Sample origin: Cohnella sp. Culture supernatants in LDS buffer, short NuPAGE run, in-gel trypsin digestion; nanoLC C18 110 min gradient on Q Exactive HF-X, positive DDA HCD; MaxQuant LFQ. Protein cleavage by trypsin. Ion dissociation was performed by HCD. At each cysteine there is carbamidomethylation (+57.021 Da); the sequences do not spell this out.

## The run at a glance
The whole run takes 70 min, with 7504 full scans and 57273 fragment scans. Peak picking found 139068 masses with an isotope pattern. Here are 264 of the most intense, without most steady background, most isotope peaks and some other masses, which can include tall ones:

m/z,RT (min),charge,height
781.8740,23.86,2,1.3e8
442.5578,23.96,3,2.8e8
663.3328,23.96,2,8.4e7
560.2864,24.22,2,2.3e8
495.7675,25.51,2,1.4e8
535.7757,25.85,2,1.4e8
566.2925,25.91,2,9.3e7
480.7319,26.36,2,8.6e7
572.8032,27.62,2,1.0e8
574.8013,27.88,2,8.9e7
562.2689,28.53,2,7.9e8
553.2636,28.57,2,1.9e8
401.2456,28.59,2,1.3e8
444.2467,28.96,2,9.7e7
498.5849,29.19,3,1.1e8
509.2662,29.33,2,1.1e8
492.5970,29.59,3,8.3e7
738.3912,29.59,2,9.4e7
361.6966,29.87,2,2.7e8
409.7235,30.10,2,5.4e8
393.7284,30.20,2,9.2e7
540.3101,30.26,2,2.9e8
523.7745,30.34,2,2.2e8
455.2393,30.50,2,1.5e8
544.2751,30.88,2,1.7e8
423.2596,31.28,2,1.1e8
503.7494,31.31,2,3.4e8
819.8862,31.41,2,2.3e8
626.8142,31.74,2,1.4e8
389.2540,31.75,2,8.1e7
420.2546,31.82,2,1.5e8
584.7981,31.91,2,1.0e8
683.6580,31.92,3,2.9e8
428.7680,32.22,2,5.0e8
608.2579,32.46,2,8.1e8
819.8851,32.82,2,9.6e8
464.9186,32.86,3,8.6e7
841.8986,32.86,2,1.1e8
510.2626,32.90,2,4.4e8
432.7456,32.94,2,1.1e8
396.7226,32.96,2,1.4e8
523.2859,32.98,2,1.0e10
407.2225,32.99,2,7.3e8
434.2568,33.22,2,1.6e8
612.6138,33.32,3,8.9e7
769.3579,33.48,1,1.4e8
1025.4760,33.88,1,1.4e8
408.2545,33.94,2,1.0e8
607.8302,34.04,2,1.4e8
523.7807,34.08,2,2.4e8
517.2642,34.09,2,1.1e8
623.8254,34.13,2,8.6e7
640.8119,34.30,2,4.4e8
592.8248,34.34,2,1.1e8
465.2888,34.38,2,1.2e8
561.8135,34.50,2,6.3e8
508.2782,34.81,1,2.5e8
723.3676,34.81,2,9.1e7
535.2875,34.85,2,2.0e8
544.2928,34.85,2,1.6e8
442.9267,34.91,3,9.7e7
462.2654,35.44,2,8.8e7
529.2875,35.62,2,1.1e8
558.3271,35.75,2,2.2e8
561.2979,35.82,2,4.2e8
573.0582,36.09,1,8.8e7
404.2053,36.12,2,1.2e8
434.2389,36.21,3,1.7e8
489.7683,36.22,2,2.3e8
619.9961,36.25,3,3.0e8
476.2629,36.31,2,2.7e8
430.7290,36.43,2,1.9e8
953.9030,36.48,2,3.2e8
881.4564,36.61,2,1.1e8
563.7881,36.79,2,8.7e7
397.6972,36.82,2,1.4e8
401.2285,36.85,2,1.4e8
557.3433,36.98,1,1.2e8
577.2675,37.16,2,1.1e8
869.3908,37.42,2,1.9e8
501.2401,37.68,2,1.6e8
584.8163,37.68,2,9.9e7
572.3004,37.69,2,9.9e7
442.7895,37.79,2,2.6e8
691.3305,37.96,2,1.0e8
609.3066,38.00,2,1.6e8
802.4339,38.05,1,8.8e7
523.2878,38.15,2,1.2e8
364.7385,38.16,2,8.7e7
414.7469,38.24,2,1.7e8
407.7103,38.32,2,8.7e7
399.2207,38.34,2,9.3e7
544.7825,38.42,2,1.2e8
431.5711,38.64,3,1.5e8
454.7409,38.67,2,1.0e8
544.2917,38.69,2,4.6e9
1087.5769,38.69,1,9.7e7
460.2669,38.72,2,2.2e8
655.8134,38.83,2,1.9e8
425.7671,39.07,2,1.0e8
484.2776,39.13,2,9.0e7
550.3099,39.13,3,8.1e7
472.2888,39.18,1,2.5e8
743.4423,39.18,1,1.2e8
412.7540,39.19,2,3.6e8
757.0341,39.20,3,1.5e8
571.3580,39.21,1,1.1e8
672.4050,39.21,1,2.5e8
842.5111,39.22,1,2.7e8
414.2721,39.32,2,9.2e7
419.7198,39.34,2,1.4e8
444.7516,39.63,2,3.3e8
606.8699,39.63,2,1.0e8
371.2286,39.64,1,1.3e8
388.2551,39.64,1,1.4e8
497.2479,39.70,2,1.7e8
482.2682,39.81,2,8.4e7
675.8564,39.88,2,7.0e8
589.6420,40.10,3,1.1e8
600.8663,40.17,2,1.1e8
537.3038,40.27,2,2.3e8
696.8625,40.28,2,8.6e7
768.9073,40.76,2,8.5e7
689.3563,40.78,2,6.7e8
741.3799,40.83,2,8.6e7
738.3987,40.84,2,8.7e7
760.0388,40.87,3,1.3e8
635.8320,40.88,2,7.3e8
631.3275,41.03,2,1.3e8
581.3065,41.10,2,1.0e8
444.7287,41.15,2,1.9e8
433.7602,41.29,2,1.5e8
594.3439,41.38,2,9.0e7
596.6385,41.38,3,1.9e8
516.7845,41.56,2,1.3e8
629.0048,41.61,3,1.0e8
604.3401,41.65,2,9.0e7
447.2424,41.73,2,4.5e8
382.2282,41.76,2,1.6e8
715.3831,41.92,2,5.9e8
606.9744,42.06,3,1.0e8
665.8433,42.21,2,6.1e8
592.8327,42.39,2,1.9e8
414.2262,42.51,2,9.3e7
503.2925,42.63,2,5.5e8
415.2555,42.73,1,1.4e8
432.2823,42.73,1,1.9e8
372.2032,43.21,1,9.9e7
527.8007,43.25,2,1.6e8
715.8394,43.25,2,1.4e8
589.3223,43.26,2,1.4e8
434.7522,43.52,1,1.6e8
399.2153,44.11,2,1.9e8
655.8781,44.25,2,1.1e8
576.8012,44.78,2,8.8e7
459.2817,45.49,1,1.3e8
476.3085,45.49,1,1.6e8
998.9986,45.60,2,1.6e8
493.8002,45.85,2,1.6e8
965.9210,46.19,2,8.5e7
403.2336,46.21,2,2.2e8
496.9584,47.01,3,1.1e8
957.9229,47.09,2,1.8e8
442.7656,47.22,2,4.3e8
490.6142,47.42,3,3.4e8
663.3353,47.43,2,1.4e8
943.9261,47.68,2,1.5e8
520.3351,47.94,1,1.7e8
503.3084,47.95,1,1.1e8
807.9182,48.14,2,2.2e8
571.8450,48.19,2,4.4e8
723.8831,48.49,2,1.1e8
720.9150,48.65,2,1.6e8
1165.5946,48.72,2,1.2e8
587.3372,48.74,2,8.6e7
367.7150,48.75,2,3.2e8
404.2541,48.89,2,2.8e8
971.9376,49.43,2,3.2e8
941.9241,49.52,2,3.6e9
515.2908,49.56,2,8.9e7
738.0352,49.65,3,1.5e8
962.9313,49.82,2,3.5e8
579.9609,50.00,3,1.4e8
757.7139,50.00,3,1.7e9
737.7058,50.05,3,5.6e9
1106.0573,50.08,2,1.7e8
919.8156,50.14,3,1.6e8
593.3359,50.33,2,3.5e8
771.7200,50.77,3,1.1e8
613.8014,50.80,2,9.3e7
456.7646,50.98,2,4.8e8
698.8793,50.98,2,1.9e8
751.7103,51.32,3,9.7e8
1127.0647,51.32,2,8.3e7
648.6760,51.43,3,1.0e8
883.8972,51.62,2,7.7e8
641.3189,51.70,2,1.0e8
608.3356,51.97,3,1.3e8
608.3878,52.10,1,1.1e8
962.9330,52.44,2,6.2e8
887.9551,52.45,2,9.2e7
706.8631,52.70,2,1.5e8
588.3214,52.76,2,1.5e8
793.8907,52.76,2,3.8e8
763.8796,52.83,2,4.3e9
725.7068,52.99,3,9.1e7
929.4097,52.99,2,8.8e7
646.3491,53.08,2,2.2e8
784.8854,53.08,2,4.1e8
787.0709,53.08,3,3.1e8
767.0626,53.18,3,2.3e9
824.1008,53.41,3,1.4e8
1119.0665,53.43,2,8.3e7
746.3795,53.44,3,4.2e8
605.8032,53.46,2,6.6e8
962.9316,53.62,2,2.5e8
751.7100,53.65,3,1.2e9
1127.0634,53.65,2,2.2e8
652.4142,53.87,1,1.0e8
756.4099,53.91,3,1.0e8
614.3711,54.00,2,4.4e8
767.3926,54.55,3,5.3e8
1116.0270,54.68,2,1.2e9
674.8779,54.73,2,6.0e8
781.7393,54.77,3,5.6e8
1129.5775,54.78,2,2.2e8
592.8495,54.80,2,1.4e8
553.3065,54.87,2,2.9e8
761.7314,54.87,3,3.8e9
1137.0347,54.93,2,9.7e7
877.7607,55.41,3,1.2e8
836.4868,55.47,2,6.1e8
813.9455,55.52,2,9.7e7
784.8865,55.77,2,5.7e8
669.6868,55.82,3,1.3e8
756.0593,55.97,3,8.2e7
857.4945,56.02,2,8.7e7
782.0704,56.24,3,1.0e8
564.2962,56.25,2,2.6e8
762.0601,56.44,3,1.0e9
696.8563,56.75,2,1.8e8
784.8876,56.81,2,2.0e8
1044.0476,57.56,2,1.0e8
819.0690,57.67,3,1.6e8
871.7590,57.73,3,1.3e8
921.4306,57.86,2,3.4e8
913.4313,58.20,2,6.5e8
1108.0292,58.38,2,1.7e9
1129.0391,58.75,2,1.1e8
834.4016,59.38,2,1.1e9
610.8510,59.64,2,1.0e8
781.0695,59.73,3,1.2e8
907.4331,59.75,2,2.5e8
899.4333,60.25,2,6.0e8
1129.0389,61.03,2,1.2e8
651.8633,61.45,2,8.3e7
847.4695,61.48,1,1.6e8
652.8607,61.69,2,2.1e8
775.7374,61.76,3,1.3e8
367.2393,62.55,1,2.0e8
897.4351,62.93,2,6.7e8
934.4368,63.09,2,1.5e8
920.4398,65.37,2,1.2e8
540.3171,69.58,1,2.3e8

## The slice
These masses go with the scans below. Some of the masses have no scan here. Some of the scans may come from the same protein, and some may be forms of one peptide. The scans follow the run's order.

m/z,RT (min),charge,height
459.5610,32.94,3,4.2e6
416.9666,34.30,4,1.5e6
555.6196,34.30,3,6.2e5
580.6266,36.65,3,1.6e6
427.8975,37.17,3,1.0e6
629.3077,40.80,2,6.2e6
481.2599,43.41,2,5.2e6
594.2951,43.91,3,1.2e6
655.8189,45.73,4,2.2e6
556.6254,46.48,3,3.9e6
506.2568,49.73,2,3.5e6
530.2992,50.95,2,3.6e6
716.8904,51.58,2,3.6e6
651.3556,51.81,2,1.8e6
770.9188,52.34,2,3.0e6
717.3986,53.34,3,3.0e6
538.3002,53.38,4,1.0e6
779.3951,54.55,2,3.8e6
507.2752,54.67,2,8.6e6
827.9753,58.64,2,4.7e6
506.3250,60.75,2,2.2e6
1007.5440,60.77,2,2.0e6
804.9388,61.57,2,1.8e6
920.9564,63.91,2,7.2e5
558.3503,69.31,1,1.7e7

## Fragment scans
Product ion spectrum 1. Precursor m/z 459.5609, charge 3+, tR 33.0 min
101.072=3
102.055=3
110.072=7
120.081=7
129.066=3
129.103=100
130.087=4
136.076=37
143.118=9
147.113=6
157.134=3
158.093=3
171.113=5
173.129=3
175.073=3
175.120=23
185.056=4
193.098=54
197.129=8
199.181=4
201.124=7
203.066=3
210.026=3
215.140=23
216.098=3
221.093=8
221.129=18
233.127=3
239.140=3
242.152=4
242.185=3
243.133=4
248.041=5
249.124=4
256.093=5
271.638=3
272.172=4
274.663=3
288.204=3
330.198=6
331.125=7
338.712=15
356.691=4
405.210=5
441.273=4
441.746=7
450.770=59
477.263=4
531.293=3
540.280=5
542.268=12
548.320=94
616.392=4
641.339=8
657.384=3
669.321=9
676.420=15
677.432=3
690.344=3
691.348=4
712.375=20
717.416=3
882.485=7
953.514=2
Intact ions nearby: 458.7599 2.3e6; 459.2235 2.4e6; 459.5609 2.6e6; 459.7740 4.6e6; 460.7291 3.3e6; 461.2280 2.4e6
Candidate: GYDSAGIAVHTER picked at isotope +1, 99%
Protein: Glutamine--fructose-6-phosphate aminotransferase [isomerizing] (glmS, A0ABT6T9G9, Cohnella hashimotonis)
Explained peaks: 175.120 = y1, 405.210 = y3, 542.268 = y4, 271.638 = y4++, 641.339 = y5, 712.375 = y6, 356.691 = y6++, 882.485 = y8, 441.746 = y8++, 953.514 = y9, 477.263 = y9++, 221.093 = b2, 158.093 = y1-NH3, 193.098 = a2, 216.098 = int(SAG), 242.152 = int(AGI), 331.125 = int(DSAG), 102.055 = Imm-E, 110.072 = Imm-H, 136.076 = Imm-Y

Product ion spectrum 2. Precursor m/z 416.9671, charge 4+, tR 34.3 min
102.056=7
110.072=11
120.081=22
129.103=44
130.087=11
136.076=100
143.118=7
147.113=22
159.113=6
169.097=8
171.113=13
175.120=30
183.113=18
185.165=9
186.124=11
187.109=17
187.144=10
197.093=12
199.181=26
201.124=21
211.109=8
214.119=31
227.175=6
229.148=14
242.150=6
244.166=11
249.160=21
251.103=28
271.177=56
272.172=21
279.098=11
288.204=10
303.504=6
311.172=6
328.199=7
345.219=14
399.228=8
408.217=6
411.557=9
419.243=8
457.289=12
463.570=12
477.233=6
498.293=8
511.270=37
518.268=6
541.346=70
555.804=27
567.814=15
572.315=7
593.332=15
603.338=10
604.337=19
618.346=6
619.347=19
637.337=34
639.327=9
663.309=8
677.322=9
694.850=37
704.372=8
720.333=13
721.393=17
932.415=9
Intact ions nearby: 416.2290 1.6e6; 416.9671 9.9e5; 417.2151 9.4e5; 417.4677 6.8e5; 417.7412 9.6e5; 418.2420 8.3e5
Candidate: LYDYDRPGLDGKPR, 99%
Protein: Mannose-6-phosphate isomerase (KB449_19670, A0ABT6TKF0, Cohnella hashimotonis)
Explained peaks: 175.120 = y1, 272.172 = y2, 457.289 = y4, 229.148 = y4++, 572.315 = y5, 498.293 = y9++, 555.804 = y10++, 637.337 = y11++, 694.850 = y12++, 463.570 = y12+++, 249.160 = a2, 136.076 = Imm-Y

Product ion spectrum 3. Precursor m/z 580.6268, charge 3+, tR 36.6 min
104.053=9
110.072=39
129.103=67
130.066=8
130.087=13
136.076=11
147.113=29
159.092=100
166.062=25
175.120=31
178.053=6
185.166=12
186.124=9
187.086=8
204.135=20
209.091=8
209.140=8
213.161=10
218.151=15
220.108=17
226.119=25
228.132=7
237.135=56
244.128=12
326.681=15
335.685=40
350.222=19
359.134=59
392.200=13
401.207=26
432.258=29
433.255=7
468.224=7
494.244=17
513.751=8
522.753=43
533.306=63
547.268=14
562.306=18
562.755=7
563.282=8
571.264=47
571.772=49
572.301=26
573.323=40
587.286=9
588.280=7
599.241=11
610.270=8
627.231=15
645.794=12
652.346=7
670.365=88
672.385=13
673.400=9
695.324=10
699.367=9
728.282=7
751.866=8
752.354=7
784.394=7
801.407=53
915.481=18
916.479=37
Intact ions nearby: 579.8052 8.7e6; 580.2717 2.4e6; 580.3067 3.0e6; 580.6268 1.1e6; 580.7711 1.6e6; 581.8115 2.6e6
Candidate: VHIVACGTAMHAGMVGK picked at isotope +1, 99%
Protein: Glutamine--fructose-6-phosphate aminotransferase [isomerizing] (glmS, A0ABT6T9G9, Cohnella hashimotonis)
Explained peaks: 147.113 = y1, 204.135 = y2, 562.306 = y6, 699.367 = y7, 610.270 = y12++, 645.794 = y13++, 695.324 = y14++, 751.866 = y15++, 547.268 = y16+++, 237.135 = b2, 350.222 = b3, 129.103 = y1-H2O, 130.087 = y1-NH3, 186.124 = y2-H2O, 209.140 = a2, 104.053 = Imm-M, 110.072 = Imm-H

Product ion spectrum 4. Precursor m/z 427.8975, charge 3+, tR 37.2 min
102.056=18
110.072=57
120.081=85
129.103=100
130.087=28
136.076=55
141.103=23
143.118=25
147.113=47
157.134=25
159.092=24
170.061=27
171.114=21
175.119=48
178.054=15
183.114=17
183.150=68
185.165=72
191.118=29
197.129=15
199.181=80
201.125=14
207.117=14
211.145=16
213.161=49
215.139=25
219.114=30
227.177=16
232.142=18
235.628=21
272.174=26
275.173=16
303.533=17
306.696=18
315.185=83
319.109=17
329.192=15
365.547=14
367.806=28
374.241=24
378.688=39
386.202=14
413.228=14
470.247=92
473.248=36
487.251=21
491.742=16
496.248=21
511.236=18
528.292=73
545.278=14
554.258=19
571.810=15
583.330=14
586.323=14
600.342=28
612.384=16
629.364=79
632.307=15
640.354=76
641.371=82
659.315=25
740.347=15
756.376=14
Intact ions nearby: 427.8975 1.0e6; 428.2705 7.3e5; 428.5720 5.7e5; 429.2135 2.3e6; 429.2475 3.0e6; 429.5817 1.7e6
Candidate: PLCGTIGIGHTR, 99%
Protein: Glutamine--fructose-6-phosphate aminotransferase [isomerizing] (glmS, A0ABT6T9G9, Cohnella hashimotonis)
Explained peaks: 175.119 = y1, 413.228 = y3, 207.117 = y3++, 470.247 = y4, 235.628 = y4++, 583.330 = y5, 640.354 = y6, 211.145 = b2, 511.236 = b5-H2O, 545.278 = b11-H2O++, 183.150 = a2, 319.109 = int(CGT), 110.072 = Imm-H

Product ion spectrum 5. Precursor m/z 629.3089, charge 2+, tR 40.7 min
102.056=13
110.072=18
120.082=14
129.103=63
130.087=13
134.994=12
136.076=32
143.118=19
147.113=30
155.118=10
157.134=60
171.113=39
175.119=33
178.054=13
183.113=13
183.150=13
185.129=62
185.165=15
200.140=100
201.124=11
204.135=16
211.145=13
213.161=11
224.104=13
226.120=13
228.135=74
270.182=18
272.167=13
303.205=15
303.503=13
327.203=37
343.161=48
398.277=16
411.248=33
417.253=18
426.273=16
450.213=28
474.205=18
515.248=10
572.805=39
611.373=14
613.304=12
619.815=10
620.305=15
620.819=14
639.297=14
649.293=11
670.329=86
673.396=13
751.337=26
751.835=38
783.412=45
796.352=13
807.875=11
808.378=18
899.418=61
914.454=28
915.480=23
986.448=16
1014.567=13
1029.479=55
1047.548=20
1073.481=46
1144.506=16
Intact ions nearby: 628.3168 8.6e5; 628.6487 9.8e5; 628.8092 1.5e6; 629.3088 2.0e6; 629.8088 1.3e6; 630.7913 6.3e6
Candidate: LASSPYFETDK, 99%
Protein: Mannose-6-phosphate isomerase (KB449_19670, A0ABT6TKF0, Cohnella hashimotonis)
Explained peaks: 147.113 = y1, 639.297 = y5, 899.418 = y7, 450.213 = y7++, 986.448 = y8, 1073.481 = y9, 185.129 = b2, 129.103 = y1-H2O, 130.087 = y1-NH3, 157.134 = a2, 620.305 = prec-H2O++, 343.161 = int(ASSP), 102.056 = Imm-E, 120.082 = Imm-F, 136.076 = Imm-Y

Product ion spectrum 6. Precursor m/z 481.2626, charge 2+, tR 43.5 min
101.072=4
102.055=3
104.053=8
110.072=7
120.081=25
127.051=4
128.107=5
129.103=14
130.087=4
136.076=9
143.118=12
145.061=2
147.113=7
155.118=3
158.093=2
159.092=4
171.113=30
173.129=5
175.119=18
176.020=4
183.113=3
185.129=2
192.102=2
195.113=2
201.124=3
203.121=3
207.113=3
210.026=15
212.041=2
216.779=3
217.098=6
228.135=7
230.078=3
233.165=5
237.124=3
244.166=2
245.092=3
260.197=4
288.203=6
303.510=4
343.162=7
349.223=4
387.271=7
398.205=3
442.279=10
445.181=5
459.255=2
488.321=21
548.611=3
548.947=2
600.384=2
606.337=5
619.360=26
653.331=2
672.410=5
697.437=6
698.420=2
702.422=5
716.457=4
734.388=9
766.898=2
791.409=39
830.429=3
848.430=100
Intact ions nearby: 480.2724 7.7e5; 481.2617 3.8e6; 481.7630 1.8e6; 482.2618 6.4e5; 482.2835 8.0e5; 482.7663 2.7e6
Candidate: LGGN(deam)MTVLR, 99%
Protein: Mannose-6-phosphate isomerase (KB449_19670, A0ABT6TKF0, Cohnella hashimotonis)
Explained peaks: 175.119 = y1, 288.203 = y2, 387.271 = y3, 488.321 = y4, 619.360 = y5, 734.388 = y6, 791.409 = y7, 848.430 = y8, 171.113 = b2, 228.135 = b3, 343.162 = b4, 158.093 = y1-NH3, 143.118 = a2, 173.129 = int(TV-CO), 183.113 = int(TV-H2O), 201.124 = int(TV), 230.078 = int(GGN(deam)), 104.053 = Imm-M

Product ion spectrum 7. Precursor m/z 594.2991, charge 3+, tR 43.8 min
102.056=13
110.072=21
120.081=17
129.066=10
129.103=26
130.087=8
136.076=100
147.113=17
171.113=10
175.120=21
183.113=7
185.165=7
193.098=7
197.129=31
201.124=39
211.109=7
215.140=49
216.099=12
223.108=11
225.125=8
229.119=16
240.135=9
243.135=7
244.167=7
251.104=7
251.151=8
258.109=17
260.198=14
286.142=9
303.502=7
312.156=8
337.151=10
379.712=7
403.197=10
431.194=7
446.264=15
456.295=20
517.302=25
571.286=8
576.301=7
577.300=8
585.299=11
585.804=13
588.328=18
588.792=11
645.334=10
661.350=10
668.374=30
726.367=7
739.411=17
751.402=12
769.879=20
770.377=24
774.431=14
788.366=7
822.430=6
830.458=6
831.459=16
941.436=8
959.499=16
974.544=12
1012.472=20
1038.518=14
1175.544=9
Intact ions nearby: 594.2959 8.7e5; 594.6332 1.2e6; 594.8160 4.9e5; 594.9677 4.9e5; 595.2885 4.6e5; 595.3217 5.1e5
Candidate: EISYIHSEAYAAGELK, 99%
Protein: Glutamine--fructose-6-phosphate aminotransferase [isomerizing] (glmS, A0ABT6T9G9, Cohnella hashimotonis)
Explained peaks: 147.113 = y1, 260.198 = y2, 446.264 = y4, 517.302 = y5, 588.328 = y6, 751.402 = y7, 822.430 = y8, 1038.518 = y10, 726.367 = y13++, 769.879 = y14++, 243.135 = b2, 129.103 = y1-H2O, 130.087 = y1-NH3, 225.125 = b2-H2O, 312.156 = b3-H2O, 941.436 = b8-H2O, 1012.472 = b9-H2O, 1175.544 = b10-H2O, 102.056 = a1, 215.140 = a2, 129.066 = int(AG), 183.113 = int(IS-H2O), 201.124 = int(IS), 223.108 = int(SY-CO), 251.104 = int(SY), 251.151 = int(IH), 258.109 = int(AGE), 110.072 = Imm-H, 136.076 = Imm-Y, 770.377 = y14++ iso1

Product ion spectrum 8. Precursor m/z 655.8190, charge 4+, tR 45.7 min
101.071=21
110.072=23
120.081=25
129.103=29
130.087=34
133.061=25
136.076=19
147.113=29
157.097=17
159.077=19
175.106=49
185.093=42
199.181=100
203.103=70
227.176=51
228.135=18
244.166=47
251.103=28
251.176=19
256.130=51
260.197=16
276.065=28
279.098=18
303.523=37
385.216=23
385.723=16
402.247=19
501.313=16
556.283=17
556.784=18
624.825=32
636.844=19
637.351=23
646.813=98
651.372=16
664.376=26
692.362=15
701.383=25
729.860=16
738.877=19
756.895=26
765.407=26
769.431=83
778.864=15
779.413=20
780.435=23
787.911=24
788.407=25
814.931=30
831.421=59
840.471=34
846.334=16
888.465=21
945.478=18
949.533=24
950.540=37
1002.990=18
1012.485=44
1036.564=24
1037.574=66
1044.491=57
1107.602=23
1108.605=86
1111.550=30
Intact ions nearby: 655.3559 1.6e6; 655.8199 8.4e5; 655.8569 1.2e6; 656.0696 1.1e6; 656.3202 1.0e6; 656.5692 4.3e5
Candidate: LLDCNDDLSVQVHPNDHYAGLPK, 90%
Protein: Mannose-6-phosphate isomerase (KB449_19670, A0ABT6TKF0, Cohnella hashimotonis)
Explained peaks: 147.113 = y1, 244.166 = y2, 1111.550 = y10, 556.283 = y10++, 787.911 = y14++, 831.421 = y15++, 945.478 = y17++, 1002.990 = y18++, 227.176 = b2, 846.334 = b7, 129.103 = y1-H2O, 130.087 = y1-NH3, 729.860 = y13-NH3++, 199.181 = a2, 101.071 = Imm-Q, 110.072 = Imm-H, 136.076 = Imm-Y, 556.784 = y10++ iso1, 788.407 = y14++ iso1

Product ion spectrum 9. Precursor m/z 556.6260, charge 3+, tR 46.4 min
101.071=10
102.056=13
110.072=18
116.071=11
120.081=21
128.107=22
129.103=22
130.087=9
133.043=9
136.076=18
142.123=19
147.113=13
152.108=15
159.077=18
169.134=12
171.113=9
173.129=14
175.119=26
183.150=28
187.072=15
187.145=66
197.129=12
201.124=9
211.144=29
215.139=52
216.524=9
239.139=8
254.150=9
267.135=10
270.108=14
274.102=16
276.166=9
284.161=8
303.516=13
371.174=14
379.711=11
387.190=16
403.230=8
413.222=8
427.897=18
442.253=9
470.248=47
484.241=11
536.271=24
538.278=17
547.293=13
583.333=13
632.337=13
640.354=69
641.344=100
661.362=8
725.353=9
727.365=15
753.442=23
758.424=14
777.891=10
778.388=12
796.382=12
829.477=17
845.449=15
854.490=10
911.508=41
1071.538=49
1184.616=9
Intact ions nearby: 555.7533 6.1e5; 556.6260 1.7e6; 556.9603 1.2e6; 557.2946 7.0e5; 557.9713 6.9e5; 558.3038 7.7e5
Compared with scan 4, the neutral mass is about 386.19 Da heavier. Shared peaks include that scan's y1, y3, y4, y5 and y6.
Candidate: LTGDPLCGTIGIGHTR, 99%
Protein: Glutamine--fructose-6-phosphate aminotransferase [isomerizing] (glmS, A0ABT6T9G9, Cohnella hashimotonis)
Explained peaks: 175.119 = y1, 276.166 = y2, 413.222 = y3, 470.248 = y4, 583.333 = y5, 640.354 = y6, 753.442 = y7, 854.490 = y8, 911.508 = y9, 1071.538 = y10, 536.271 = y10++, 1184.616 = y11, 641.344 = y12++, 727.365 = y14++, 777.891 = y15++, 215.139 = b2, 387.190 = b4, 484.241 = b5, 632.337 = y12-H2O++, 197.129 = b2-H2O, 254.150 = b3-H2O, 187.145 = a2, 159.077 = int(TG), 171.113 = int(IG), 183.150 = int(PL-CO), 211.144 = int(PL), 270.108 = int(GDP), 274.102 = int(TGD), 371.174 = int(PLC), 110.072 = Imm-H, 133.043 = Imm-C(cam), 778.388 = y15++ iso1

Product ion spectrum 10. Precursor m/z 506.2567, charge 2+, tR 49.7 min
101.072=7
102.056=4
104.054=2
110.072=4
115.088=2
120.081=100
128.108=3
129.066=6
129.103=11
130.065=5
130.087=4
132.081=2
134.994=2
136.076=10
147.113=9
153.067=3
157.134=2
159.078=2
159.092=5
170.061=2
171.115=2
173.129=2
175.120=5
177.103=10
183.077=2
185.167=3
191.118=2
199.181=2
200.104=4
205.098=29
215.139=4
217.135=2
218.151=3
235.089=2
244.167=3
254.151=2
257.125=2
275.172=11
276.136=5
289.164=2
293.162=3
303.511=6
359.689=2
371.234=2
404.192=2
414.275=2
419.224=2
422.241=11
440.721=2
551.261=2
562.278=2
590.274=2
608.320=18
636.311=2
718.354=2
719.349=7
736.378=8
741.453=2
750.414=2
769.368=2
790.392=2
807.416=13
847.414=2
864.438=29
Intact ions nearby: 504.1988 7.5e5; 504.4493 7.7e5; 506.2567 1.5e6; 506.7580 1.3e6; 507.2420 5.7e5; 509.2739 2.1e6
Candidate: FGAQWFGAK, 99%
Protein: Mannose-6-phosphate isomerase (KB449_19670, A0ABT6TKF0, Cohnella hashimotonis)
Explained peaks: 147.113 = y1, 218.151 = y2, 275.172 = y3, 422.241 = y4, 608.320 = y5, 736.378 = y6, 807.416 = y7, 864.438 = y8, 205.098 = b2, 276.136 = b3, 404.192 = b4, 590.274 = b5, 129.103 = y1-H2O, 130.087 = y1-NH3, 719.349 = y6-NH3, 790.392 = y7-NH3, 847.414 = y8-NH3, 177.103 = a2, 562.278 = a5, 129.066 = int(GA), 200.104 = int(AQ), 257.125 = int(GAQ), 101.072 = Imm-Q, 120.081 = Imm-F, 159.092 = Imm-W

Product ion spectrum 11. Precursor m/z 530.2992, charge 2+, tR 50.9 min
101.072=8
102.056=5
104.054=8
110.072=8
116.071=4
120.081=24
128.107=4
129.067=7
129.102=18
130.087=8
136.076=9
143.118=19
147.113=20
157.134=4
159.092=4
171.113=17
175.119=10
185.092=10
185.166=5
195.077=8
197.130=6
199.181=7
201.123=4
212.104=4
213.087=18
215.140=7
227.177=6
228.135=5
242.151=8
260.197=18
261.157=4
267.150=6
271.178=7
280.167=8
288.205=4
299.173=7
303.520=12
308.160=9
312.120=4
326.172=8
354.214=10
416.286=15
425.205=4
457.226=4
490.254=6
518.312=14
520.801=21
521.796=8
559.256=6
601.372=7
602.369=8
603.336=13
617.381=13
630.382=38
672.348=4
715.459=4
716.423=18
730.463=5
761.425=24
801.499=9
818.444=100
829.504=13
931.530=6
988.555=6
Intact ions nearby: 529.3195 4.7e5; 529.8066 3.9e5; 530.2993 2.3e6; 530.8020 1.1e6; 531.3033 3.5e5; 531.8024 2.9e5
Candidate: AGLGMVDGVLK, 99%
Protein: Uracil phosphoribosyltransferase (upp, A0ABT6TTR0, Cohnella hashimotonis)
Explained peaks: 147.113 = y1, 260.197 = y2, 416.286 = y4, 630.382 = y6, 761.425 = y7, 818.444 = y8, 931.530 = y9, 988.555 = y10, 129.067 = b2, 242.151 = b3, 299.173 = b4, 129.102 = y1-H2O, 130.087 = y1-NH3, 101.072 = a2, 271.178 = a4, 228.135 = int(GLG), 104.054 = Imm-M

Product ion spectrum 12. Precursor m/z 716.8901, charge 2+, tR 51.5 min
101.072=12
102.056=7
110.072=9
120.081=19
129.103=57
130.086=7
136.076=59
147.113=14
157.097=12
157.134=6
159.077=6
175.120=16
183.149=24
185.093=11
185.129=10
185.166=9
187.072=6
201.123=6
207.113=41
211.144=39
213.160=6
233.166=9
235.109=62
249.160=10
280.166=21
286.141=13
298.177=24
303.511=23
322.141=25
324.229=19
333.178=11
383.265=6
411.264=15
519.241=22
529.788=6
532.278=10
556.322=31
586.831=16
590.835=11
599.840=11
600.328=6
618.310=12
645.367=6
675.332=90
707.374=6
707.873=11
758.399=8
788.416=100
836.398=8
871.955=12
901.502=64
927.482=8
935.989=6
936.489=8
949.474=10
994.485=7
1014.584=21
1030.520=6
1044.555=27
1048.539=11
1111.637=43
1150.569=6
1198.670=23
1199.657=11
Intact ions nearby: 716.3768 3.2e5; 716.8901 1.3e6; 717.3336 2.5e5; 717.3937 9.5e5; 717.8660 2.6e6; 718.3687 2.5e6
Candidate: YASPLIIGVGEGEK, 99%
Protein: Glutamine--fructose-6-phosphate aminotransferase [isomerizing] (glmS, A0ABT6T9G9, Cohnella hashimotonis)
Explained peaks: 147.113 = y1, 333.178 = y3, 519.241 = y5, 618.310 = y6, 675.332 = y7, 788.416 = y8, 901.502 = y9, 1014.584 = y10, 1111.637 = y11, 556.322 = y11++, 1198.670 = y12, 599.840 = y12++, 235.109 = b2, 322.141 = b3, 532.278 = b5, 645.367 = b6, 129.103 = y1-H2O, 130.086 = y1-NH3, 590.835 = y12-H2O++, 207.113 = a2, 157.097 = int(GV), 159.077 = int(AS), 183.149 = int(PL-CO), 185.093 = int(SP), 187.072 = int(GE), 211.144 = int(PL), 280.166 = int(SPL-H2O), 286.141 = int(VGE), 298.177 = int(SPL), 324.229 = int(PLI), 383.265 = int(IIGV), 102.056 = Imm-E, 136.076 = Imm-Y

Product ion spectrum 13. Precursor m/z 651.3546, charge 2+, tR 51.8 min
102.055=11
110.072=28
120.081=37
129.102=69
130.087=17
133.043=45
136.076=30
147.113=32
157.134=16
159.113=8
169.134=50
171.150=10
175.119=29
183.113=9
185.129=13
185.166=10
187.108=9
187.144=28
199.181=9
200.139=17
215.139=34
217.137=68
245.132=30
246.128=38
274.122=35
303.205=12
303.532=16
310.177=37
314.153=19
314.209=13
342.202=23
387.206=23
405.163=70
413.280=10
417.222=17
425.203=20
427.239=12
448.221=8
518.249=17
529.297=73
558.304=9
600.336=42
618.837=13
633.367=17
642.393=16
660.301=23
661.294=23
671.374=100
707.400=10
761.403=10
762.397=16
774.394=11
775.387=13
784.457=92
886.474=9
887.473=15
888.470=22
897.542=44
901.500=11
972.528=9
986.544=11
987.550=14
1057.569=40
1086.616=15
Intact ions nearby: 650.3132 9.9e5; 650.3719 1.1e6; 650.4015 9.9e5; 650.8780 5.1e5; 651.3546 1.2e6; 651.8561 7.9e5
Candidate: LMCLIAAPEGVK, 99%
Protein: Uracil phosphoribosyltransferase (upp, A0ABT6TTR0, Cohnella hashimotonis)
Explained peaks: 147.113 = y1, 303.205 = y3, 529.297 = y5, 600.336 = y6, 671.374 = y7, 784.457 = y8, 897.542 = y9, 1057.569 = y10, 245.132 = b2, 405.163 = b3, 518.249 = b4, 129.102 = y1-H2O, 130.087 = y1-NH3, 217.137 = a2, 387.206 = int(CLI), 102.055 = Imm-E, 133.043 = Imm-C(cam)

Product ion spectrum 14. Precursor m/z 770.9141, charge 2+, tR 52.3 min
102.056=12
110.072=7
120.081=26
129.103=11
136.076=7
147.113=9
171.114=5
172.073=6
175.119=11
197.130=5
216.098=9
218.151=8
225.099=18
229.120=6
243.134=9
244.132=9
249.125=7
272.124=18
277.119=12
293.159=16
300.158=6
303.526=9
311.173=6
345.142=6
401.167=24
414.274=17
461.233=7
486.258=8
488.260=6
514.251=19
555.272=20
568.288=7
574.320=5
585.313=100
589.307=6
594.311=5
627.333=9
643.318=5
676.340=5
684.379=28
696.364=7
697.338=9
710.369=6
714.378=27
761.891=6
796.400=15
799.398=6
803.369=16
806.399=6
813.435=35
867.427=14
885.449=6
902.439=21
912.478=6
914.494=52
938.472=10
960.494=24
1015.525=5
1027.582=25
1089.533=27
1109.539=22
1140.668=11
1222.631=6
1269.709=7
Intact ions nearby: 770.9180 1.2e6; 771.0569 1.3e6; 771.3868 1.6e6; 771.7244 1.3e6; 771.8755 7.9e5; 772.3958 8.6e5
Candidate: DGVELLTVEGNPVAK, 99%
Protein: Glutamine--fructose-6-phosphate aminotransferase [isomerizing] (glmS, A0ABT6T9G9, Cohnella hashimotonis)
Explained peaks: 147.113 = y1, 218.151 = y2, 414.274 = y4, 714.378 = y7, 914.494 = y9, 1027.582 = y10, 1140.668 = y11, 1269.709 = y12, 272.124 = b3, 401.167 = b4, 514.251 = b5, 627.333 = b6, 129.103 = y1-H2O, 696.364 = y7-H2O, 710.369 = b7-H2O, 938.472 = b9-H2O, 1109.539 = b11-H2O, 244.132 = a3, 486.258 = a5, 311.173 = int(NPV), 102.056 = Imm-E

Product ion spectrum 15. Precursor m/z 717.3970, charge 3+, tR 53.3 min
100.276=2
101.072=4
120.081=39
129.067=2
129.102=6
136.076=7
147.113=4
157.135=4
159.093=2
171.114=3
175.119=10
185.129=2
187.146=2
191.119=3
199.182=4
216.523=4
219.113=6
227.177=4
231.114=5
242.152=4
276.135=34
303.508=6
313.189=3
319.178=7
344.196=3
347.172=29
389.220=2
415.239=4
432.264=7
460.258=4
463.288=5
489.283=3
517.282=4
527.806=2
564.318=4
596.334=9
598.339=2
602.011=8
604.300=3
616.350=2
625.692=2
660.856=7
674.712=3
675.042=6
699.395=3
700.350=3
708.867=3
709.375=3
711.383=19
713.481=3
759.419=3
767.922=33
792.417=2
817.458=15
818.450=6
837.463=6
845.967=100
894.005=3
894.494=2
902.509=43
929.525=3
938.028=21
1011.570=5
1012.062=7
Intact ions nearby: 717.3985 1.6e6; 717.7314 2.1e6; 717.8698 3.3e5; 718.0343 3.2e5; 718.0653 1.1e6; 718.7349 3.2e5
Candidate: GAFALGVLTEHEPDRLVAVR, 99%
Protein: Glutamine--fructose-6-phosphate aminotransferase [isomerizing] (glmS, A0ABT6T9G9, Cohnella hashimotonis)
Explained peaks: 175.119 = y1, 713.481 = y6, 463.288 = y8++, 527.806 = y9++, 596.334 = y10++, 660.856 = y11++, 711.383 = y12++, 767.922 = y13++, 817.458 = y14++, 845.967 = y15++, 902.509 = y16++, 938.028 = y17++, 625.692 = y17+++, 1011.570 = y18++, 674.712 = y18+++, 129.067 = b2, 276.135 = b3, 347.172 = b4, 460.258 = b5, 517.282 = b6, 616.350 = b7, 759.419 = y13-NH3++, 837.463 = y15-NH3++, 894.005 = y16-NH3++, 929.525 = y17-NH3++, 598.339 = b7-H2O, 101.072 = a2, 319.178 = a4, 432.264 = a5, 489.283 = a6, 157.135 = int(AL-CO), 171.114 = int(LG), 185.129 = int(AL), 191.119 = int(AF-CO), 219.113 = int(AF), 242.152 = int(ALG), 389.220 = int(FALG), 120.081 = Imm-F, 675.042 = y18+++ iso1

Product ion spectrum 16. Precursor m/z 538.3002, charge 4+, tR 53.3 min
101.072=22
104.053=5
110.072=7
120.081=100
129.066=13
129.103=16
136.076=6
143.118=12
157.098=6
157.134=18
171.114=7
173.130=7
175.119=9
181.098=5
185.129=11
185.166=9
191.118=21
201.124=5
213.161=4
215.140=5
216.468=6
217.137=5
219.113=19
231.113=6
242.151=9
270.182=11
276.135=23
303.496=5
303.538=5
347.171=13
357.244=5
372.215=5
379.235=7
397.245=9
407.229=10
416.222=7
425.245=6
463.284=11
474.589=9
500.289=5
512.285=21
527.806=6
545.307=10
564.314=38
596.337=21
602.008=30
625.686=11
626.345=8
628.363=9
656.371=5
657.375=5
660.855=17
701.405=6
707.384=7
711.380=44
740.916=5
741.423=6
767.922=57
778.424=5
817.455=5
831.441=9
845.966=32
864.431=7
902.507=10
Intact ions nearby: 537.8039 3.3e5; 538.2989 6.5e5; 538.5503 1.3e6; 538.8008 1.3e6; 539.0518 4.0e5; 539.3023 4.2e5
The same neutral mass as scan 15, at another charge and at about the same time. Shared peaks include scan 15's y10++, y11++, y12++, y13++, y14++, y15++, y16++ and y17+++.
Candidate: GAFALGVLTEHEPDRLVAVR, 99%
Protein: Glutamine--fructose-6-phosphate aminotransferase [isomerizing] (glmS, A0ABT6T9G9, Cohnella hashimotonis)
Explained peaks: 175.119 = y1, 357.244 = y6++, 463.284 = y8++, 527.806 = y9++, 596.337 = y10++, 660.855 = y11++, 711.380 = y12++, 474.589 = y12+++, 767.922 = y13++, 512.285 = y13+++, 817.455 = y14++, 545.307 = y14+++, 845.966 = y15++, 564.314 = y15+++, 902.507 = y16++, 602.008 = y16+++, 625.686 = y17+++, 129.066 = b2, 276.135 = b3, 347.171 = b4, 101.072 = a2, 129.103 = int(GV-CO), 143.118 = int(LG-CO), 157.098 = int(GV), 157.134 = int(AL-CO), 171.114 = int(LG), 185.129 = int(AL), 185.166 = int(VL-CO), 191.118 = int(AF-CO), 213.161 = int(VL), 215.140 = int(LT), 219.113 = int(AF), 242.151 = int(ALG), 270.182 = int(LGV), 110.072 = Imm-H, 120.081 = Imm-F

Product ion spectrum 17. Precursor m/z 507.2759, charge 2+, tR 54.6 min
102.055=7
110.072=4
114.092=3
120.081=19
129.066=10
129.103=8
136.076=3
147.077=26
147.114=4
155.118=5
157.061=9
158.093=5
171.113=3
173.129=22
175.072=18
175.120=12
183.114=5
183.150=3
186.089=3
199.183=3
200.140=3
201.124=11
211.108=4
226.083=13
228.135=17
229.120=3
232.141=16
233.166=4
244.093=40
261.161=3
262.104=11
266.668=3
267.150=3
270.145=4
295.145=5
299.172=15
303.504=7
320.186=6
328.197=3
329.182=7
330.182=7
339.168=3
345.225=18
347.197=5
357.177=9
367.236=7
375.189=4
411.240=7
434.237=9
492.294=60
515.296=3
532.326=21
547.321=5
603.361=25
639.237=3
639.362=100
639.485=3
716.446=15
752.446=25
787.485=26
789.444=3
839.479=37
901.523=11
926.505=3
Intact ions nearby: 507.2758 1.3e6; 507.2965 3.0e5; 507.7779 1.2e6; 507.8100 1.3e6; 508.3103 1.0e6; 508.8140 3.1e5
Candidate: SSSLFFIGR, 99%
Protein: Glutamine--fructose-6-phosphate aminotransferase [isomerizing] (glmS, A0ABT6T9G9, Cohnella hashimotonis)
Explained peaks: 175.120 = y1, 232.141 = y2, 345.225 = y3, 492.294 = y4, 639.362 = y5, 320.186 = y5++, 752.446 = y6, 839.479 = y7, 926.505 = y8, 175.072 = b2, 262.104 = b3, 375.189 = b4, 158.093 = y1-NH3, 328.197 = y3-NH3, 411.240 = y7-H2O++, 157.061 = b2-H2O, 244.093 = b3-H2O, 357.177 = b4-H2O, 147.077 = a2, 171.113 = int(IG), 173.129 = int(SL-CO), 183.114 = int(SL-H2O), 201.124 = int(SL), 233.166 = int(LF-CO), 261.161 = int(LF), 267.150 = int(FF-CO), 295.145 = int(FF), 120.081 = Imm-F

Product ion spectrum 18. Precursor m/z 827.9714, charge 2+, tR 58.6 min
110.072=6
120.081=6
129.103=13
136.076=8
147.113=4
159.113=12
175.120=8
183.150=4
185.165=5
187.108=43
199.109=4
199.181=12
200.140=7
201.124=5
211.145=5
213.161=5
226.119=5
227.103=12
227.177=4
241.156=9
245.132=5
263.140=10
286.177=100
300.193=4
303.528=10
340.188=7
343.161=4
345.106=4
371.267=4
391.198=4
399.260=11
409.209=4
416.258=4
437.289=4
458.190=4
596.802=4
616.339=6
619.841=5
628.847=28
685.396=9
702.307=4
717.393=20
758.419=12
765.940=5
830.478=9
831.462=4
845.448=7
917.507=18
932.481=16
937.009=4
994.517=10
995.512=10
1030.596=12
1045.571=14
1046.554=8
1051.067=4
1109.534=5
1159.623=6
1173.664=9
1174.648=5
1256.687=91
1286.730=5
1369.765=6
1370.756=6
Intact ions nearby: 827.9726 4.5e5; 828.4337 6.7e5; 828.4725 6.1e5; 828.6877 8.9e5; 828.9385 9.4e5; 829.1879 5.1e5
Candidate: SVVLPELSITAEQLR, 99%
Protein: Glutamine--fructose-6-phosphate aminotransferase [isomerizing] (glmS, A0ABT6T9G9, Cohnella hashimotonis)
Explained peaks: 175.120 = y1, 416.258 = y3, 616.339 = y5, 717.393 = y6, 830.478 = y7, 917.507 = y8, 1030.596 = y9, 1159.623 = y10, 1256.687 = y11, 628.847 = y11++, 1369.765 = y12, 685.396 = y12++, 187.108 = b2, 286.177 = b3, 399.260 = b4, 619.841 = y11-H2O++, 159.113 = a2, 371.267 = a4, 183.150 = int(LP-CO), 185.165 = int(VL-CO), 199.109 = int(PE-CO), 201.124 = int(LS), 211.145 = int(LP), 213.161 = int(VL), 227.103 = int(PE), 340.188 = int(LPE)
Further peaks fit a co-eluting peptide: IITHPNFNGNTLDNDIMLIKLSSPATLNSR (4+), giving 227.177 = b2, 758.419 = y7, 845.448 = y8, 932.481 = y9, 994.517 = b9, 1045.571 = y10, 1173.664 = y11

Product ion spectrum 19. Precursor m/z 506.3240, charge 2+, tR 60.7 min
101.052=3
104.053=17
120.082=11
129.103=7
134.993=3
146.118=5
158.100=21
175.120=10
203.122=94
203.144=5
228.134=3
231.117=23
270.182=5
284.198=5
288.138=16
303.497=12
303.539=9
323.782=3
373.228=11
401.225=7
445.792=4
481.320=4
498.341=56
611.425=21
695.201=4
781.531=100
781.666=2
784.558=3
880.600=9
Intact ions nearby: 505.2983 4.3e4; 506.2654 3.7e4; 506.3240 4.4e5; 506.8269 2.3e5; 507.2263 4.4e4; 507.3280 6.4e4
Candidate: MVGLIPILR, 99%
Protein: Uracil phosphoribosyltransferase (upp, A0ABT6TTR0, Cohnella hashimotonis)
Explained peaks: 175.120 = y1, 498.341 = y4, 611.425 = y5, 781.531 = y7, 880.600 = y8, 231.117 = b2, 288.138 = b3, 401.225 = b4, 203.122 = a2, 373.228 = a4, 270.182 = int(VGL), 284.198 = int(GLI), 104.053 = Imm-M

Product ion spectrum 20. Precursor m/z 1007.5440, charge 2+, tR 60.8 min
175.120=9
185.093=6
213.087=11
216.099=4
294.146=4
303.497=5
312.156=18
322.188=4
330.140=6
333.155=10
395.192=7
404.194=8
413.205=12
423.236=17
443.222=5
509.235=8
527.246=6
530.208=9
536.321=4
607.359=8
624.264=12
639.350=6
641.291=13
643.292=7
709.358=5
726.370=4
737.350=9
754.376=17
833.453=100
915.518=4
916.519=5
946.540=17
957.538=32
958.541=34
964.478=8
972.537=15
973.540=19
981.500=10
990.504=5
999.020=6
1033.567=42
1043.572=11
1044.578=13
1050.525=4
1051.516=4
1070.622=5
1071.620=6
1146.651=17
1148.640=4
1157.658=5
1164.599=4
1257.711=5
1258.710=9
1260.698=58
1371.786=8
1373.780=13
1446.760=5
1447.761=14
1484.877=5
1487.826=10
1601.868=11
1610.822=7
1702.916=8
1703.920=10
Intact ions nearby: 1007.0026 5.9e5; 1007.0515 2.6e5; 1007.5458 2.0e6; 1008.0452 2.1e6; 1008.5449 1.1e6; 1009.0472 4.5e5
Candidate: EADDVIITLAGPEIAVASTK picked at isotope +1, 70%; else another sequence or form, 30%
Protein: Glutamine--fructose-6-phosphate aminotransferase [isomerizing] (glmS, A0ABT6T9G9, Cohnella hashimotonis), if the peptide is right
Explained peaks: 915.518 = y9, 972.537 = y10, 1043.572 = y11, 1257.711 = y13, 530.208 = b5, 643.292 = b6, 916.519 = y9 iso1, 973.540 = y10 iso1, 1044.578 = y11 iso1, 1258.710 = y13 iso1

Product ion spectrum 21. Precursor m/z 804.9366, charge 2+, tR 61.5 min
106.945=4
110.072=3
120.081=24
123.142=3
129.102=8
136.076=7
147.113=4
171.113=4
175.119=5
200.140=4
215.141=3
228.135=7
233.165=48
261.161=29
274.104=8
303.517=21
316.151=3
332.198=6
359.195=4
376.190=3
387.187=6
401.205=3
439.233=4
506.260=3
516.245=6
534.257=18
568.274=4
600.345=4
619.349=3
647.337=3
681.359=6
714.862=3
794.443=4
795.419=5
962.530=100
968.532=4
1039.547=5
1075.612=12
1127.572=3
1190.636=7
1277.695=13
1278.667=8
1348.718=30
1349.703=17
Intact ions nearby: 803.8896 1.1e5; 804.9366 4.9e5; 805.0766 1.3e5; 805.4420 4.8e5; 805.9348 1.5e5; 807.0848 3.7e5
Candidate: FIASDIPAILEYTR, 99%
Protein: Glutamine--fructose-6-phosphate aminotransferase [isomerizing] (glmS, A0ABT6T9G9, Cohnella hashimotonis)
Explained peaks: 175.119 = y1, 439.233 = y3, 568.274 = y4, 681.359 = y5, 794.443 = y6, 962.530 = y8, 1075.612 = y9, 1190.636 = y10, 1348.718 = y12, 261.161 = b2, 332.198 = b3, 534.257 = b5, 647.337 = b6, 516.245 = b5-H2O, 233.165 = a2, 506.260 = a5, 619.349 = a6, 274.104 = int(ASD), 316.151 = int(SDI), 387.187 = int(IASD), 120.081 = Imm-F, 136.076 = Imm-Y

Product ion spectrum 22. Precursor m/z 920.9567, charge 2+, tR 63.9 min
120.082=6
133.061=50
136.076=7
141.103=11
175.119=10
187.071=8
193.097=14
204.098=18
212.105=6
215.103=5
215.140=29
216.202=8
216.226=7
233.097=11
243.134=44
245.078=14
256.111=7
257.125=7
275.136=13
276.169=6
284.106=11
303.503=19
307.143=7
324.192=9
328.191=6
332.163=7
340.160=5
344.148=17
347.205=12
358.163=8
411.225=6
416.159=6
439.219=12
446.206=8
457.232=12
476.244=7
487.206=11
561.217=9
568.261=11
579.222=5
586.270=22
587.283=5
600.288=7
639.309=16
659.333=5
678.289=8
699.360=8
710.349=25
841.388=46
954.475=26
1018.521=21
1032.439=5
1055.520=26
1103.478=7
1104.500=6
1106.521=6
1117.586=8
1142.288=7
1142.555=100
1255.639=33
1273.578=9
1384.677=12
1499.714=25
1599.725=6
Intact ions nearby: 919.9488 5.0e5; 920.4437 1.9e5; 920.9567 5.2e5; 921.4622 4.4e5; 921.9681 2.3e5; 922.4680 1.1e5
Candidate: ELVDEISTLMAYEATR, 99%
Protein: Uracil phosphoribosyltransferase (upp, A0ABT6TTR0, Cohnella hashimotonis)
Explained peaks: 175.119 = y1, 276.169 = y2, 347.205 = y3, 476.244 = y4, 639.309 = y5, 710.349 = y6, 841.388 = y7, 954.475 = y8, 1055.520 = y9, 1142.555 = y10, 1255.639 = y11, 1384.677 = y12, 1499.714 = y13, 243.134 = b2, 457.232 = b4, 586.270 = b5, 699.360 = b6, 324.192 = b3-H2O, 439.219 = b4-H2O, 568.261 = b5-H2O, 215.140 = a2, 215.103 = int(VD), 245.078 = int(DE), 328.191 = int(LVD), 344.148 = int(VDE), 358.163 = int(DEI), 136.076 = Imm-Y

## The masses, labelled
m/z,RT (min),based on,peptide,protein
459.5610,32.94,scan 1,GYDSAGIAVHTER picked at isotope +1,glmS
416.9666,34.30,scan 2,LYDYDRPGLDGKPR,Mannose-6-phosphate isomerase (A0ABT6TKF0)
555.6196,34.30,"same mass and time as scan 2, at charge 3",LYDYDRPGLDGKPR,Mannose-6-phosphate isomerase (A0ABT6TKF0)
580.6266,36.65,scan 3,VHIVACGTAMHAGMVGK picked at isotope +1,glmS
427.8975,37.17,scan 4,PLCGTIGIGHTR,glmS
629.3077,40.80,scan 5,LASSPYFETDK,Mannose-6-phosphate isomerase (A0ABT6TKF0)
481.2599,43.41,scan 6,LGGN(deam)MTVLR,Mannose-6-phosphate isomerase (A0ABT6TKF0)
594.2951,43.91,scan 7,EISYIHSEAYAAGELK,glmS
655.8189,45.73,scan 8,LLDCNDDLSVQVHPNDHYAGLPK,Mannose-6-phosphate isomerase (A0ABT6TKF0)
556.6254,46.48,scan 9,LTGDPLCGTIGIGHTR,glmS
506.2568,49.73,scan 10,FGAQWFGAK,Mannose-6-phosphate isomerase (A0ABT6TKF0)
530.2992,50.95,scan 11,AGLGMVDGVLK,upp
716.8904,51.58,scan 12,YASPLIIGVGEGEK,glmS
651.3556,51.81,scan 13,LMCLIAAPEGVK,upp
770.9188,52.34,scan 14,DGVELLTVEGNPVAK,glmS
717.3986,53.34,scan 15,GAFALGVLTEHEPDRLVAVR,glmS
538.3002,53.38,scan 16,GAFALGVLTEHEPDRLVAVR,glmS
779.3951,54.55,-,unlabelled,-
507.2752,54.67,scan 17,SSSLFFIGR,glmS
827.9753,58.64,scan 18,SVVLPELSITAEQLR,glmS
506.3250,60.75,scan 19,MVGLIPILR,upp
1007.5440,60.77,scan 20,EADDVIITLAGPEIAVASTK picked at isotope +1 (uncertain),"glmS, if the peptide is right"
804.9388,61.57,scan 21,FIASDIPAILEYTR,glmS
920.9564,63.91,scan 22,ELVDEISTLMAYEATR,upp
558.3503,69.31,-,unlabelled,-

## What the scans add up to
- Scans 1, 3, 4, 7, 9, 12, 14, 15, 16, 17, 18 and 21: 11 peptides of Glutamine--fructose-6-phosphate aminotransferase [isomerizing] (glmS, A0ABT6T9G9, Cohnella hashimotonis). These scans cover residues 28-40, 58-73, 154-201, 217-231, 277-291, 296-312, 465-473 and 489-504 of its 610 residues. Scan 20 may belong here too.
- Scans 2, 5, 6, 8 and 10: 5 peptides of Mannose-6-phosphate isomerase (KB449_19670, A0ABT6TKF0, Cohnella hashimotonis). These scans cover residues 71-79, 94-116, 202-215, 249-259 and 313-321 of its 325 residues.
- Scans 11, 13, 19 and 22: 4 peptides of Uracil phosphoribosyltransferase (upp, A0ABT6TTR0, Cohnella hashimotonis). These scans cover residues 31-46, 71-90 and 157-168 of its 209 residues.